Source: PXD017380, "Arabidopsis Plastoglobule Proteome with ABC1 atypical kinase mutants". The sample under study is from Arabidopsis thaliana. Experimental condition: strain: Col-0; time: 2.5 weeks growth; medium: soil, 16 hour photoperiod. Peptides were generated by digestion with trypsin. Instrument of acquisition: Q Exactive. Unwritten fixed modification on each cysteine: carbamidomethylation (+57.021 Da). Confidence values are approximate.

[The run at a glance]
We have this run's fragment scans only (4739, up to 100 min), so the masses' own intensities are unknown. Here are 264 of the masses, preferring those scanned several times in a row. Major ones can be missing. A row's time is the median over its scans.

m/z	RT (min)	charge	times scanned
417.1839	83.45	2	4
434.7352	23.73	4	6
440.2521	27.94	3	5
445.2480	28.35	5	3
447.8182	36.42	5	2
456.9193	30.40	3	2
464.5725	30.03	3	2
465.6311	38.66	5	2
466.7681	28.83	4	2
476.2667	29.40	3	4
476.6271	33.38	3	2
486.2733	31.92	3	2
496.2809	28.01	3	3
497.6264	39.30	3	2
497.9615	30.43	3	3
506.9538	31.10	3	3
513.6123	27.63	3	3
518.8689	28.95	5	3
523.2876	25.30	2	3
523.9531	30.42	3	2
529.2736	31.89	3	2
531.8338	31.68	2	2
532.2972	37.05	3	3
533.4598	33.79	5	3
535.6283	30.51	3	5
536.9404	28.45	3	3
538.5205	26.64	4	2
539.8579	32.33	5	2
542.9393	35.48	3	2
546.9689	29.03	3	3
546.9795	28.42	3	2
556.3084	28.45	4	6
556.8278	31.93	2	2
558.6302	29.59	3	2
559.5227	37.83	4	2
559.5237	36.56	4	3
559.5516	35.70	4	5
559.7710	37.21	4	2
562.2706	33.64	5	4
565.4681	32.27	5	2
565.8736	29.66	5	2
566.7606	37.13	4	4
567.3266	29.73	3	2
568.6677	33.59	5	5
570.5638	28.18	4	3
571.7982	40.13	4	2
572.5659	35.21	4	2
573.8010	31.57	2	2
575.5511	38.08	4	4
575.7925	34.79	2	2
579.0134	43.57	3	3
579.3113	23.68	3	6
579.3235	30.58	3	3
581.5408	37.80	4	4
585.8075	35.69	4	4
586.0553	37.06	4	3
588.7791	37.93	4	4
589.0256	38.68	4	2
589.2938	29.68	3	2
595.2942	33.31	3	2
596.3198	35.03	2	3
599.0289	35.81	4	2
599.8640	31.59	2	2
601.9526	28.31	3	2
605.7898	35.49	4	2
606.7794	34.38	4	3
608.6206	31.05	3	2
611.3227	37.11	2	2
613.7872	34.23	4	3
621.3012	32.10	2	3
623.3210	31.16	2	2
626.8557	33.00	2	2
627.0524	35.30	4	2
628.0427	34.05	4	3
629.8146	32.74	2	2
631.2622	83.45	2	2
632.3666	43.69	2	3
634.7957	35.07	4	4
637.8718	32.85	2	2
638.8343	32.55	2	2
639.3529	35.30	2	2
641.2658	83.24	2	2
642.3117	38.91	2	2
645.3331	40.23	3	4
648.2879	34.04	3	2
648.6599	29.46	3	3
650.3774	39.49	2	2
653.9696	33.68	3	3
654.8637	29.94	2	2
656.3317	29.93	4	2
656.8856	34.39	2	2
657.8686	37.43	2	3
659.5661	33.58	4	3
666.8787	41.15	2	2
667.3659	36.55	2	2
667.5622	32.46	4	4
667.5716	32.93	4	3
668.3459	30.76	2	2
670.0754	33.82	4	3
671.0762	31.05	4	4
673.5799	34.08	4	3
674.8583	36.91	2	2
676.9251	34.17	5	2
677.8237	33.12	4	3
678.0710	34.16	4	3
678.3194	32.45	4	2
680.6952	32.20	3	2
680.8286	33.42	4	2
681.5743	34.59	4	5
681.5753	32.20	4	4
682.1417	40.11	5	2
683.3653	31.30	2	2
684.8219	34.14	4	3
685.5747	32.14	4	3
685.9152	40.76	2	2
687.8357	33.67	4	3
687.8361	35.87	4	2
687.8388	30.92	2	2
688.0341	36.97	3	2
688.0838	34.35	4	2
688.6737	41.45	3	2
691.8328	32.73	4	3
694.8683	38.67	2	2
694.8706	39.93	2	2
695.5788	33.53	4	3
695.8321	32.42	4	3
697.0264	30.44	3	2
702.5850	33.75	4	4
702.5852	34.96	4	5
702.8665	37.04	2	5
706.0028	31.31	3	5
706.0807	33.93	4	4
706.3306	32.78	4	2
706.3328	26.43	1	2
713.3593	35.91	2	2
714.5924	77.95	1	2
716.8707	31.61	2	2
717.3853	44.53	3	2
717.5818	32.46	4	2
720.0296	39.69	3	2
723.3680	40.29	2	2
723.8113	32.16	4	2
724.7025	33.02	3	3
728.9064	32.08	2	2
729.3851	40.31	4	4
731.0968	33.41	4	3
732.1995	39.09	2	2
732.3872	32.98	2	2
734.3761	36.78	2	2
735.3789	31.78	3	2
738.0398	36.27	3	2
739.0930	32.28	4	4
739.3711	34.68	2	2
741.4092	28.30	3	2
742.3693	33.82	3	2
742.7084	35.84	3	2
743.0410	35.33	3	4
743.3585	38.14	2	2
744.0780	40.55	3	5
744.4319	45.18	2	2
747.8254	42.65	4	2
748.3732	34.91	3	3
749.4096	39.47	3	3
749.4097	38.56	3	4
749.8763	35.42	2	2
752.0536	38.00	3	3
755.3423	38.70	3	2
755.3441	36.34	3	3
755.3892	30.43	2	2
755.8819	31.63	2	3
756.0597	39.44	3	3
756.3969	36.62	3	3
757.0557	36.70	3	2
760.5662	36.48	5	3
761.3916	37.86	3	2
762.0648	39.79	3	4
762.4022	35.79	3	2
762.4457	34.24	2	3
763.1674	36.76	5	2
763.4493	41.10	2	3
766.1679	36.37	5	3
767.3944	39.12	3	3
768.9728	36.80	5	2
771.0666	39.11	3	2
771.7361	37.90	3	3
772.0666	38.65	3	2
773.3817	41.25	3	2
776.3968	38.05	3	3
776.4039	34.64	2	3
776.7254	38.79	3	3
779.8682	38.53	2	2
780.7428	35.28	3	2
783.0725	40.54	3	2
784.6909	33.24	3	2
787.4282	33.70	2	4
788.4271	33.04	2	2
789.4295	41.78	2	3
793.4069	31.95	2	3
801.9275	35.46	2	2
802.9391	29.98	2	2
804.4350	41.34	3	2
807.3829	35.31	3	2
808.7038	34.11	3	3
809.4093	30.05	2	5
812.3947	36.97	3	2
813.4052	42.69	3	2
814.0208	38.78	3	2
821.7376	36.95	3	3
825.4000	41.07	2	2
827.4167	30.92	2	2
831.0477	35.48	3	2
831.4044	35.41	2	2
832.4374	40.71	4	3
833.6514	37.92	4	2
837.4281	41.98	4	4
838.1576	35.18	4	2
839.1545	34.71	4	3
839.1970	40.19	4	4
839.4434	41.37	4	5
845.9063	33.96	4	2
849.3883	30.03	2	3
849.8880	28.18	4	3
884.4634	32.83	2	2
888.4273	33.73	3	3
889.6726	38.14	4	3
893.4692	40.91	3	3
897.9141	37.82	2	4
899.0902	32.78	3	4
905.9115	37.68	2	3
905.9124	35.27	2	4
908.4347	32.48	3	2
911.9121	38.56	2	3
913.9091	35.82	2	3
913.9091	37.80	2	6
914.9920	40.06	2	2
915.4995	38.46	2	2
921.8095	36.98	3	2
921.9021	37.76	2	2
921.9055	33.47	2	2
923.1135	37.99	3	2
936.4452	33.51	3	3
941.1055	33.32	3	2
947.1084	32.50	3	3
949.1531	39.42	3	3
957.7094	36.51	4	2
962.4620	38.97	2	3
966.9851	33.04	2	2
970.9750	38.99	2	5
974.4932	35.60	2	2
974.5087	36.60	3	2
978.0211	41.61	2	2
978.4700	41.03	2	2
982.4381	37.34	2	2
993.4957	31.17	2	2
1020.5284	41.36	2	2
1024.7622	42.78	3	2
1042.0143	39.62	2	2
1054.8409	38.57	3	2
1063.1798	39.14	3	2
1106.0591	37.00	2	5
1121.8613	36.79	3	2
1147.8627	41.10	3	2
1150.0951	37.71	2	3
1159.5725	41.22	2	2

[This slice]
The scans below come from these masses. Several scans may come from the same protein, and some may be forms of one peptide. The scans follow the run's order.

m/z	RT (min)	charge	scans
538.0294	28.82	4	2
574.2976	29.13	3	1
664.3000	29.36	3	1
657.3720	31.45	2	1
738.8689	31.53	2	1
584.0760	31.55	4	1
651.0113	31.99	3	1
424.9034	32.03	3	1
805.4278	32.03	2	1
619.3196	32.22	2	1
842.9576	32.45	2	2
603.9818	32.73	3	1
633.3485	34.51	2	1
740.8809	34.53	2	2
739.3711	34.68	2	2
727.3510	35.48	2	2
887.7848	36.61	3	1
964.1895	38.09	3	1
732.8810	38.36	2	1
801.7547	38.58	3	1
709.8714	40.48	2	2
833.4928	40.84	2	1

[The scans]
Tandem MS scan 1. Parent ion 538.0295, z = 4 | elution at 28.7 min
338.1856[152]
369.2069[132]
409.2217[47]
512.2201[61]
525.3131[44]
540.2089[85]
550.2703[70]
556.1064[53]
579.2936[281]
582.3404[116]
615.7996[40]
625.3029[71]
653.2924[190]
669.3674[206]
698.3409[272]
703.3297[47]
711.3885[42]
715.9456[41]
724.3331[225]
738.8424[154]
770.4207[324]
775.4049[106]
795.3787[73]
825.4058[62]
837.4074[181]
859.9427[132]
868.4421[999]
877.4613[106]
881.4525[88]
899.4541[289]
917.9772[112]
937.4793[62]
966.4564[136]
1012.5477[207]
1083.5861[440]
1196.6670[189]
Best hit: LNSVGEESHLAIETSGHGALK
Posterior probability: 0.99
Close rivals: n/a
From: phosphoglucomutase (alpha-D-glucose-1,6-bisphosphate-dependent) (AN1_LOCUS22533, A0A654G1V8)
Peaks accounted for:
525.3131	y5
582.3404	y6
669.3674	y7
770.4207	y8
899.4541	y9
1012.5477	y10
338.1856	y10+++
1083.5861	y11
1196.6670	y12
775.4049	y15++
868.4421	y17++
579.2936	y17+++
917.9772	y18++
881.4525	y9-H2O
409.2217	SHLA internal

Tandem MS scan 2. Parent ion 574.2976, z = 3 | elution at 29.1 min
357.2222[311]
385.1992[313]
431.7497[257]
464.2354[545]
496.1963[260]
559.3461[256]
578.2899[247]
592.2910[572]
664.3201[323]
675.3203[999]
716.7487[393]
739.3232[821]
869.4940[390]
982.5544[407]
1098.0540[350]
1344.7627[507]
Best hit: LKDLPASSGIM[Oxidation]QTMGR
Posterior probability: 0.60
Close rivals: n/a
From: Adenylate kinase 5, chloroplastic (At5g35170, Q8VYL1), if the peptide is right
Peaks accounted for:
464.2354	y4
592.2910	y5
739.3232	y6
982.5544	b10
675.3203	y6-CH4SO

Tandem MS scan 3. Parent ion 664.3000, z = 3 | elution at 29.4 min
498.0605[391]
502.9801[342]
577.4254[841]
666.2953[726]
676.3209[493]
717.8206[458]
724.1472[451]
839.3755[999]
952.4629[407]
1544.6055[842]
Best hit: KFM[Oxidation]QDPM[Oxidation]EIYVDDEAK
Posterior probability: 0.90
Close rivals: n/a
From: DEAD-box ATP-dependent RNA helicase 56 (RH56, Q9LFN6)
Peaks accounted for:
676.3209	y6
839.3755	y7
952.4629	y8
666.2953	b5

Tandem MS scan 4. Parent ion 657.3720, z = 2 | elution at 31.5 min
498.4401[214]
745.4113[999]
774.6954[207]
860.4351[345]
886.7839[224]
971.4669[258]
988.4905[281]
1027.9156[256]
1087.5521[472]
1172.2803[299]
Best hit: IIVQDPTGLETK
Posterior probability: 0.90
Close rivals: n/a
From: Malonyl-CoA:anthocyanidin 5-O-glucoside-6''-O-malonyltransferase (5MAT, Q9LJB4)
Peaks accounted for:
745.4113	y7
860.4351	y8
988.4905	y9
1087.5521	y10
971.4669	y9-NH3

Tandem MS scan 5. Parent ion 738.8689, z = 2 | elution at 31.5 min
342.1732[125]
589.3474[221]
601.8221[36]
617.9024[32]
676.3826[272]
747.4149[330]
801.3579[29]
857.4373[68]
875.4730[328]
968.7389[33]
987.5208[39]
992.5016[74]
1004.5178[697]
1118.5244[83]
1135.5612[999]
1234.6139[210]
Best hit: GGQVMEQASPVFAR
Posterior probability: 0.99
Close rivals: n/a
From: Methionine--tRNA ligase, chloroplastic/mitochondrial (OVA1, Q9M2T9)
Peaks accounted for:
589.3474	y5
676.3826	y6
747.4149	y7
875.4730	y8
1004.5178	y9
1135.5612	y10
1234.6139	y11
342.1732	b4
801.3579	b8
1118.5244	y10-NH3

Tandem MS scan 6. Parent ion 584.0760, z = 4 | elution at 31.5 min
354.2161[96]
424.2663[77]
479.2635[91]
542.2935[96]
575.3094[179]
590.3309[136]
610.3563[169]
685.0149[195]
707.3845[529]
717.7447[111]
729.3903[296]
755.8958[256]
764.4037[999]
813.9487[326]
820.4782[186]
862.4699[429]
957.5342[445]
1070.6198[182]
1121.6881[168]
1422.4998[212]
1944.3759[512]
Best hit: PKPTSVPVASGNQLHIGNYVVR
Posterior probability: 0.90
Close rivals: n/a
From: Aspartyl protease AED3 (AED3, O04496)
Peaks accounted for:
707.3845	y6
820.4782	y7
957.5342	y8
479.2635	y8++
1070.6198	y9
764.4037	y14++
862.4699	y16++
575.3094	y16+++
610.3563	b6
813.9487	b16++
755.8958	y14-NH3++

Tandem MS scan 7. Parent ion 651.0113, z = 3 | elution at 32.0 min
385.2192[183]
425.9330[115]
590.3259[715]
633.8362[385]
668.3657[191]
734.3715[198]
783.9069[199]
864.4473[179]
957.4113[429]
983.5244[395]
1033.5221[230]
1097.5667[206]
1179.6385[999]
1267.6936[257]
Best hit: GDVIVNSSPVESVHVDVAK
Posterior probability: 0.90
Close rivals: n/a
From: Translocase of chloroplast 159, chloroplastic (TOC159, O81283)
Peaks accounted for:
668.3657	y6
983.5244	y9
1179.6385	y11
590.3259	y11++
633.8362	y12++
734.3715	y14++
783.9069	y15++
1097.5667	b11

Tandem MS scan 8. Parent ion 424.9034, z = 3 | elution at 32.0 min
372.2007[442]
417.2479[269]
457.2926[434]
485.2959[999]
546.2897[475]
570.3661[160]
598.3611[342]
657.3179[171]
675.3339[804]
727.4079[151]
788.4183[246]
Best hit: RQSLLEEIER
Posterior probability: 0.99
Close rivals: n/a
From: TSK-associating protein 1 (TSA1, F4ICX9)
Peaks accounted for:
417.2479	y3
546.2897	y4
675.3339	y5
788.4183	y6
372.2007	b3
727.4079	b6
657.3179	y5-H2O

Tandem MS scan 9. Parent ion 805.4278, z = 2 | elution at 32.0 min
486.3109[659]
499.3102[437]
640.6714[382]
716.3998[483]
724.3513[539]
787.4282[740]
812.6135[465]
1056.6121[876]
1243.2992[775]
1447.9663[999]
Best hit: PPTEEAVVATEPLTR
Posterior probability: 0.90
Close rivals: n/a
From: Glutamate--cysteine ligase, chloroplastic (GSH1, P46309)
Peaks accounted for:
486.3109	y4
716.3998	y6
787.4282	y7
1056.6121	y10
724.3513	b7

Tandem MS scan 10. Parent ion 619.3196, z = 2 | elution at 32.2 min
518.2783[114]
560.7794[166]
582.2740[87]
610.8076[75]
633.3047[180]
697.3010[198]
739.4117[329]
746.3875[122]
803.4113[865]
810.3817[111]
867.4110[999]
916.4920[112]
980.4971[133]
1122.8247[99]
Best hit: VGTLGLDM[Oxidation]M[Oxidation]LR
Posterior probability: 0.99
Close rivals: n/a
From: Glutamate--cysteine ligase, chloroplastic (GSH1, P46309)
Peaks accounted for:
582.2740	y4
697.3010	y5
810.3817	y6
867.4110	y7
980.4971	y8
803.4113	b8
518.2783	y4-CH4SO
633.3047	y5-CH4SO
746.3875	y6-CH4SO
916.4920	y8-CH4SO
560.7794	y10-H2O++
610.8076	prec-NH3++

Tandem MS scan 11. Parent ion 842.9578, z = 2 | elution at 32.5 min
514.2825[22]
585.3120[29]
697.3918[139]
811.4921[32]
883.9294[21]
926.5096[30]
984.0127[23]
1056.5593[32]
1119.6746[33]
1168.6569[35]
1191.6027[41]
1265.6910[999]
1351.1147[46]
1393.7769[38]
Best hit: YQKPLEDILAQNPR
Posterior probability: 0.90
Close rivals: n/a
From: Methionine--tRNA ligase, chloroplastic/mitochondrial (OVA1, Q9M2T9)
Peaks accounted for:
514.2825	y4
585.3120	y5
811.4921	y7
926.5096	y8
1265.6910	y11
1393.7769	y12
697.3918	y12++

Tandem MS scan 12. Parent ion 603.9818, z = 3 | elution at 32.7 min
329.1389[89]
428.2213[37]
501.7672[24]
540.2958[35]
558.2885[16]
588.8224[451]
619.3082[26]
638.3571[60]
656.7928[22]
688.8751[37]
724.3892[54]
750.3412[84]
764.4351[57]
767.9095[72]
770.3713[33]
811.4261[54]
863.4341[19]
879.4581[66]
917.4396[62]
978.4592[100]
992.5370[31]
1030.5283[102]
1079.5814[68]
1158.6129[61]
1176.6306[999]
Best hit: TSSSATVPSLDKNDFLK
Posterior probability: 0.99
Close rivals: n/a
From: phosphoglucomutase (alpha-D-glucose-1,6-bisphosphate-dependent) (AN1_LOCUS22533, A0A654G1V8)
Peaks accounted for:
764.4351	y6
879.4581	y7
992.5370	y8
1079.5814	y9
540.2958	y9++
1176.6306	y10
588.8224	y10++
638.3571	y11++
688.8751	y12++
724.3892	y13++
767.9095	y14++
811.4261	y15++
619.3082	y5-NH3
1158.6129	y10-H2O

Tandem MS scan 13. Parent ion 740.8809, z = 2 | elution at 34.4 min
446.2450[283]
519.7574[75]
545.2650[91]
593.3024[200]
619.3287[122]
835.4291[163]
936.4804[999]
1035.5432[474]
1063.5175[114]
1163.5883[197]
Best hit: VAM[Oxidation]QVTELFPSSR
Posterior probability: 0.90
Close rivals: n/a
From: Zeta-carotene desaturase, chloroplastic/chromoplastic (ZDS1, Q38893)
Peaks accounted for:
593.3024	y5
835.4291	y7
936.4804	y8
1035.5432	y9
1163.5883	y10
545.2650	b5

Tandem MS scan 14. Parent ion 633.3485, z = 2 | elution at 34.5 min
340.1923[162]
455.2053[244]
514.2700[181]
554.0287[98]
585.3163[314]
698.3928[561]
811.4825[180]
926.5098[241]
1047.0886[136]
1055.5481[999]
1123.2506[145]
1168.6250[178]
Relative to scan 11, this peptide measures about 419.22 Da lighter. Recurring here: that scan's y4, y5, y7 and y8.
Best hit: PLEDILAQNPR
Posterior probability: 0.99
Close rivals: n/a
From: Methionine--tRNA ligase, chloroplastic/mitochondrial (OVA1, Q9M2T9)
Peaks accounted for:
514.2700	y4
585.3163	y5
698.3928	y6
811.4825	y7
926.5098	y8
1055.5481	y9
1168.6250	y10
340.1923	b3
455.2053	b4

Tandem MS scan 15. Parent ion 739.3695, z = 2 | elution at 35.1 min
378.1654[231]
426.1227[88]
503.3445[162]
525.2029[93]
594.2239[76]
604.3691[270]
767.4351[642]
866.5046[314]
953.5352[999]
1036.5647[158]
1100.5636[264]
Best hit: VDYM[Oxidation]SVYTSGLVK
Posterior probability: 0.90
Close rivals: n/a
From: phosphoglucomutase (alpha-D-glucose-1,6-bisphosphate-dependent) (AN1_LOCUS22533, A0A654G1V8)
Peaks accounted for:
604.3691	y6
767.4351	y7
866.5046	y8
953.5352	y9
1100.5636	y10
378.1654	b3
525.2029	b4
594.2239	b5-H2O

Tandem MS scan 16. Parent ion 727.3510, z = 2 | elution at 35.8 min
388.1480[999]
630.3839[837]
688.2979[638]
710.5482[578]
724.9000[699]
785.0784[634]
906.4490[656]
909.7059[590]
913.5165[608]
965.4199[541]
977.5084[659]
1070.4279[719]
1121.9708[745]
Best hit: EFEAAM[Oxidation]EGIEALK
Posterior probability: 0.90
Close rivals: n/a
From: TSK-associating protein 1 (TSA1, F4ICX9)
Peaks accounted for:
630.3839	y6
906.4490	y8
977.5084	y9
388.1480	b3-H2O

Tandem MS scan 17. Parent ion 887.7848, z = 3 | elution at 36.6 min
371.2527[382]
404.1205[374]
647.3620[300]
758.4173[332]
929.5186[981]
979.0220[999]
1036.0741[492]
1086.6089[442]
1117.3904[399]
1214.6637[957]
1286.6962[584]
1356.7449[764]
Best hit: NCESTLVVDSTVAAEGVPLKDTVEK
Posterior probability: 0.60
Close rivals: n/a
From: Methionine--tRNA ligase, chloroplastic/mitochondrial (OVA1, Q9M2T9), if the peptide is right
Peaks accounted for:
929.5186	y8
1214.6637	y11
1356.7449	y13
979.0220	y19++
404.1205	b3

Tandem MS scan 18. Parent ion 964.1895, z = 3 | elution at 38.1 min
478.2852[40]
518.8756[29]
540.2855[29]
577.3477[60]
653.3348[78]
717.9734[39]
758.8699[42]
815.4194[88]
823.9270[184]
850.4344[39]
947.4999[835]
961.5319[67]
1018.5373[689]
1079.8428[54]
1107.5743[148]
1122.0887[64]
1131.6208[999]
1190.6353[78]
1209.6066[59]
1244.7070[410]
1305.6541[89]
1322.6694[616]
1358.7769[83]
Best hit: VLQHVSNSIETNPNLIIAPVNYEGIR
Posterior probability: 0.90
Close rivals: n/a
From: phosphoglucomutase (alpha-D-glucose-1,6-bisphosphate-dependent) (AN1_LOCUS22533, A0A654G1V8)
Peaks accounted for:
850.4344	y7
947.4999	y8
1018.5373	y9
1131.6208	y10
1244.7070	y11
478.2852	b4
577.3477	b5
1107.5743	b10
1322.6694	b12
823.9270	b15++
1190.6353	b11-H2O
1305.6541	b12-NH3
653.3348	b12-NH3++
758.8699	b14-NH3++
815.4194	b15-NH3++

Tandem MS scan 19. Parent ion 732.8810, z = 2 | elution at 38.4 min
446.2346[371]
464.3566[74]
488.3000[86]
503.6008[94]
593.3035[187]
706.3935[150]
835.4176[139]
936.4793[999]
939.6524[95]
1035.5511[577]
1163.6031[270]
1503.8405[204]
Relative to scan 13, the neutral mass is about 16.00 Da lighter. Shared peaks include that scan's y5, y8, y9 and y10.
Best hit: VAMQVTELFPSSR
Posterior probability: 0.99
Close rivals: n/a
From: Zeta-carotene desaturase, chloroplastic/chromoplastic (ZDS1, Q38893)
Peaks accounted for:
446.2346	y4
593.3035	y5
706.3935	y6
936.4793	y8
1035.5511	y9
1163.6031	y10

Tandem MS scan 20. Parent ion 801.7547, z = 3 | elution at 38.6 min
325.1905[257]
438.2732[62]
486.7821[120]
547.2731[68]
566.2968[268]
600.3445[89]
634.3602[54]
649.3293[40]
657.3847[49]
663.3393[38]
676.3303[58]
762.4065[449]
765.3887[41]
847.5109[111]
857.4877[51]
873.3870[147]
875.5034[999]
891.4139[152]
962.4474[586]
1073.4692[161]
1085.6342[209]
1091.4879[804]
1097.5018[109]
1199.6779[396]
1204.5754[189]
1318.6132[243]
Best hit: LSLHDPVLPLNIEAQSEDDAVK
Posterior probability: 0.99
Close rivals: n/a
From: phosphoglucomutase (alpha-D-glucose-1,6-bisphosphate-dependent) (AN1_LOCUS22533, A0A654G1V8)
Peaks accounted for:
547.2731	y5
891.4139	y8
962.4474	y9
1091.4879	y10
1204.5754	y11
1318.6132	y12
566.2968	b5
663.3393	b6
762.4065	b7
875.5034	b8
486.7821	b9++
1085.6342	b10
1199.6779	b11
600.3445	b11++
873.3870	y8-H2O
1073.4692	y10-H2O
857.4877	b8-H2O
847.5109	a8
325.1905	PLN internal
438.2732	LPLN internal

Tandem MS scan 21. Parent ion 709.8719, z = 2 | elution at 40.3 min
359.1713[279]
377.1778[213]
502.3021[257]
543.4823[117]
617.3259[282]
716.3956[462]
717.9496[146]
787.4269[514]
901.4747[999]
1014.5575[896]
Best hit: EAGFLNAVDEVVR
Posterior probability: 0.99
Close rivals: n/a
From: Glutamate--cysteine ligase, chloroplastic (GSH1, P46309)
Peaks accounted for:
502.3021	y4
617.3259	y5
716.3956	y6
787.4269	y7
901.4747	y8
1014.5575	y9

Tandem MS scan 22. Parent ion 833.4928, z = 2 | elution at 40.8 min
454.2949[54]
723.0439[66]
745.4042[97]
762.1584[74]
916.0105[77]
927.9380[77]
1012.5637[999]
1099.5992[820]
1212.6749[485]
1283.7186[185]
Best hit: VIAVALSPVAPCLSLR
Posterior probability: 0.90
Close rivals: n/a
From: Methionine--tRNA ligase, chloroplastic/mitochondrial (OVA1, Q9M2T9)
Peaks accounted for:
745.4042	y6
1012.5637	y9
1099.5992	y10
1212.6749	y11
1283.7186	y12

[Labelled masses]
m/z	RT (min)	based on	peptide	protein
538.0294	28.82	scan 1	LNSVGEESHLAIETSGHGALK	phosphoglucomutase (alpha-D-glucose-1,6-bisphosphate-dependent) (A0A654G1V8)
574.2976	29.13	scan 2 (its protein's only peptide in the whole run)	LKDLPASSGIM[Oxidation]QTMGR (uncertain)	At5g35170, if the peptide is right (rests on one peptide)
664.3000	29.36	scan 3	KFM[Oxidation]QDPM[Oxidation]EIYVDDEAK	RH56
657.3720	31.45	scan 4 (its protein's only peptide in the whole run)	IIVQDPTGLETK	5MAT (rests on one peptide)
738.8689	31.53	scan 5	GGQVMEQASPVFAR	OVA1
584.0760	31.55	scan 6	PKPTSVPVASGNQLHIGNYVVR	AED3
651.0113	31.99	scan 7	GDVIVNSSPVESVHVDVAK	TOC159
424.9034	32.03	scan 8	RQSLLEEIER	TSA1
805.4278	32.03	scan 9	PPTEEAVVATEPLTR	GSH1
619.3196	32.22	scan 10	VGTLGLDM[Oxidation]M[Oxidation]LR	GSH1
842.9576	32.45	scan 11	YQKPLEDILAQNPR	OVA1
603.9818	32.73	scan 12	TSSSATVPSLDKNDFLK	phosphoglucomutase (alpha-D-glucose-1,6-bisphosphate-dependent) (A0A654G1V8)
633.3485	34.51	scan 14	PLEDILAQNPR	OVA1
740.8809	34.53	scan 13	VAM[Oxidation]QVTELFPSSR	ZDS1
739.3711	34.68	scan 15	VDYM[Oxidation]SVYTSGLVK	phosphoglucomutase (alpha-D-glucose-1,6-bisphosphate-dependent) (A0A654G1V8)
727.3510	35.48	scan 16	EFEAAM[Oxidation]EGIEALK	TSA1
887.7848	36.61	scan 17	NCESTLVVDSTVAAEGVPLKDTVEK (uncertain)	OVA1, if the peptide is right
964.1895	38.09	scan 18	VLQHVSNSIETNPNLIIAPVNYEGIR	phosphoglucomutase (alpha-D-glucose-1,6-bisphosphate-dependent) (A0A654G1V8)
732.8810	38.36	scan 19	VAMQVTELFPSSR	ZDS1
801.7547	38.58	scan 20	LSLHDPVLPLNIEAQSEDDAVK	phosphoglucomutase (alpha-D-glucose-1,6-bisphosphate-dependent) (A0A654G1V8)
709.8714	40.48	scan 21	EAGFLNAVDEVVR	GSH1
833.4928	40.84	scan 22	VIAVALSPVAPCLSLR	OVA1

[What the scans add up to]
- Scans 1, 12, 15, 18 and 20: 5 peptides of phosphoglucomutase (alpha-D-glucose-1,6-bisphosphate-dependent) (AN1_LOCUS22533, A0A654G1V8). These scans cover residues 76-92, 261-273, 436-456, 529-554 and 566-587 of its 614 residues.
- Scans 5, 11, 14 and 22: 4 peptides of Methionine--tRNA ligase, chloroplastic/mitochondrial (OVA1, Q9M2T9). These scans cover residues 233-246, 524-539 and 566-579 of its 616 residues. Scan 17 may belong here too.
- Scans 8 and 16: 2 peptides of TSK-associating protein 1 (TSA1, F4ICX9). These scans cover residues 180-189 and 229-241 of its 759 residues.
- Scans 9, 10 and 21: 3 peptides of Glutamate--cysteine ligase, chloroplastic (GSH1, P46309). These scans cover residues 77-91, 239-249 and 480-492 of its 522 residues.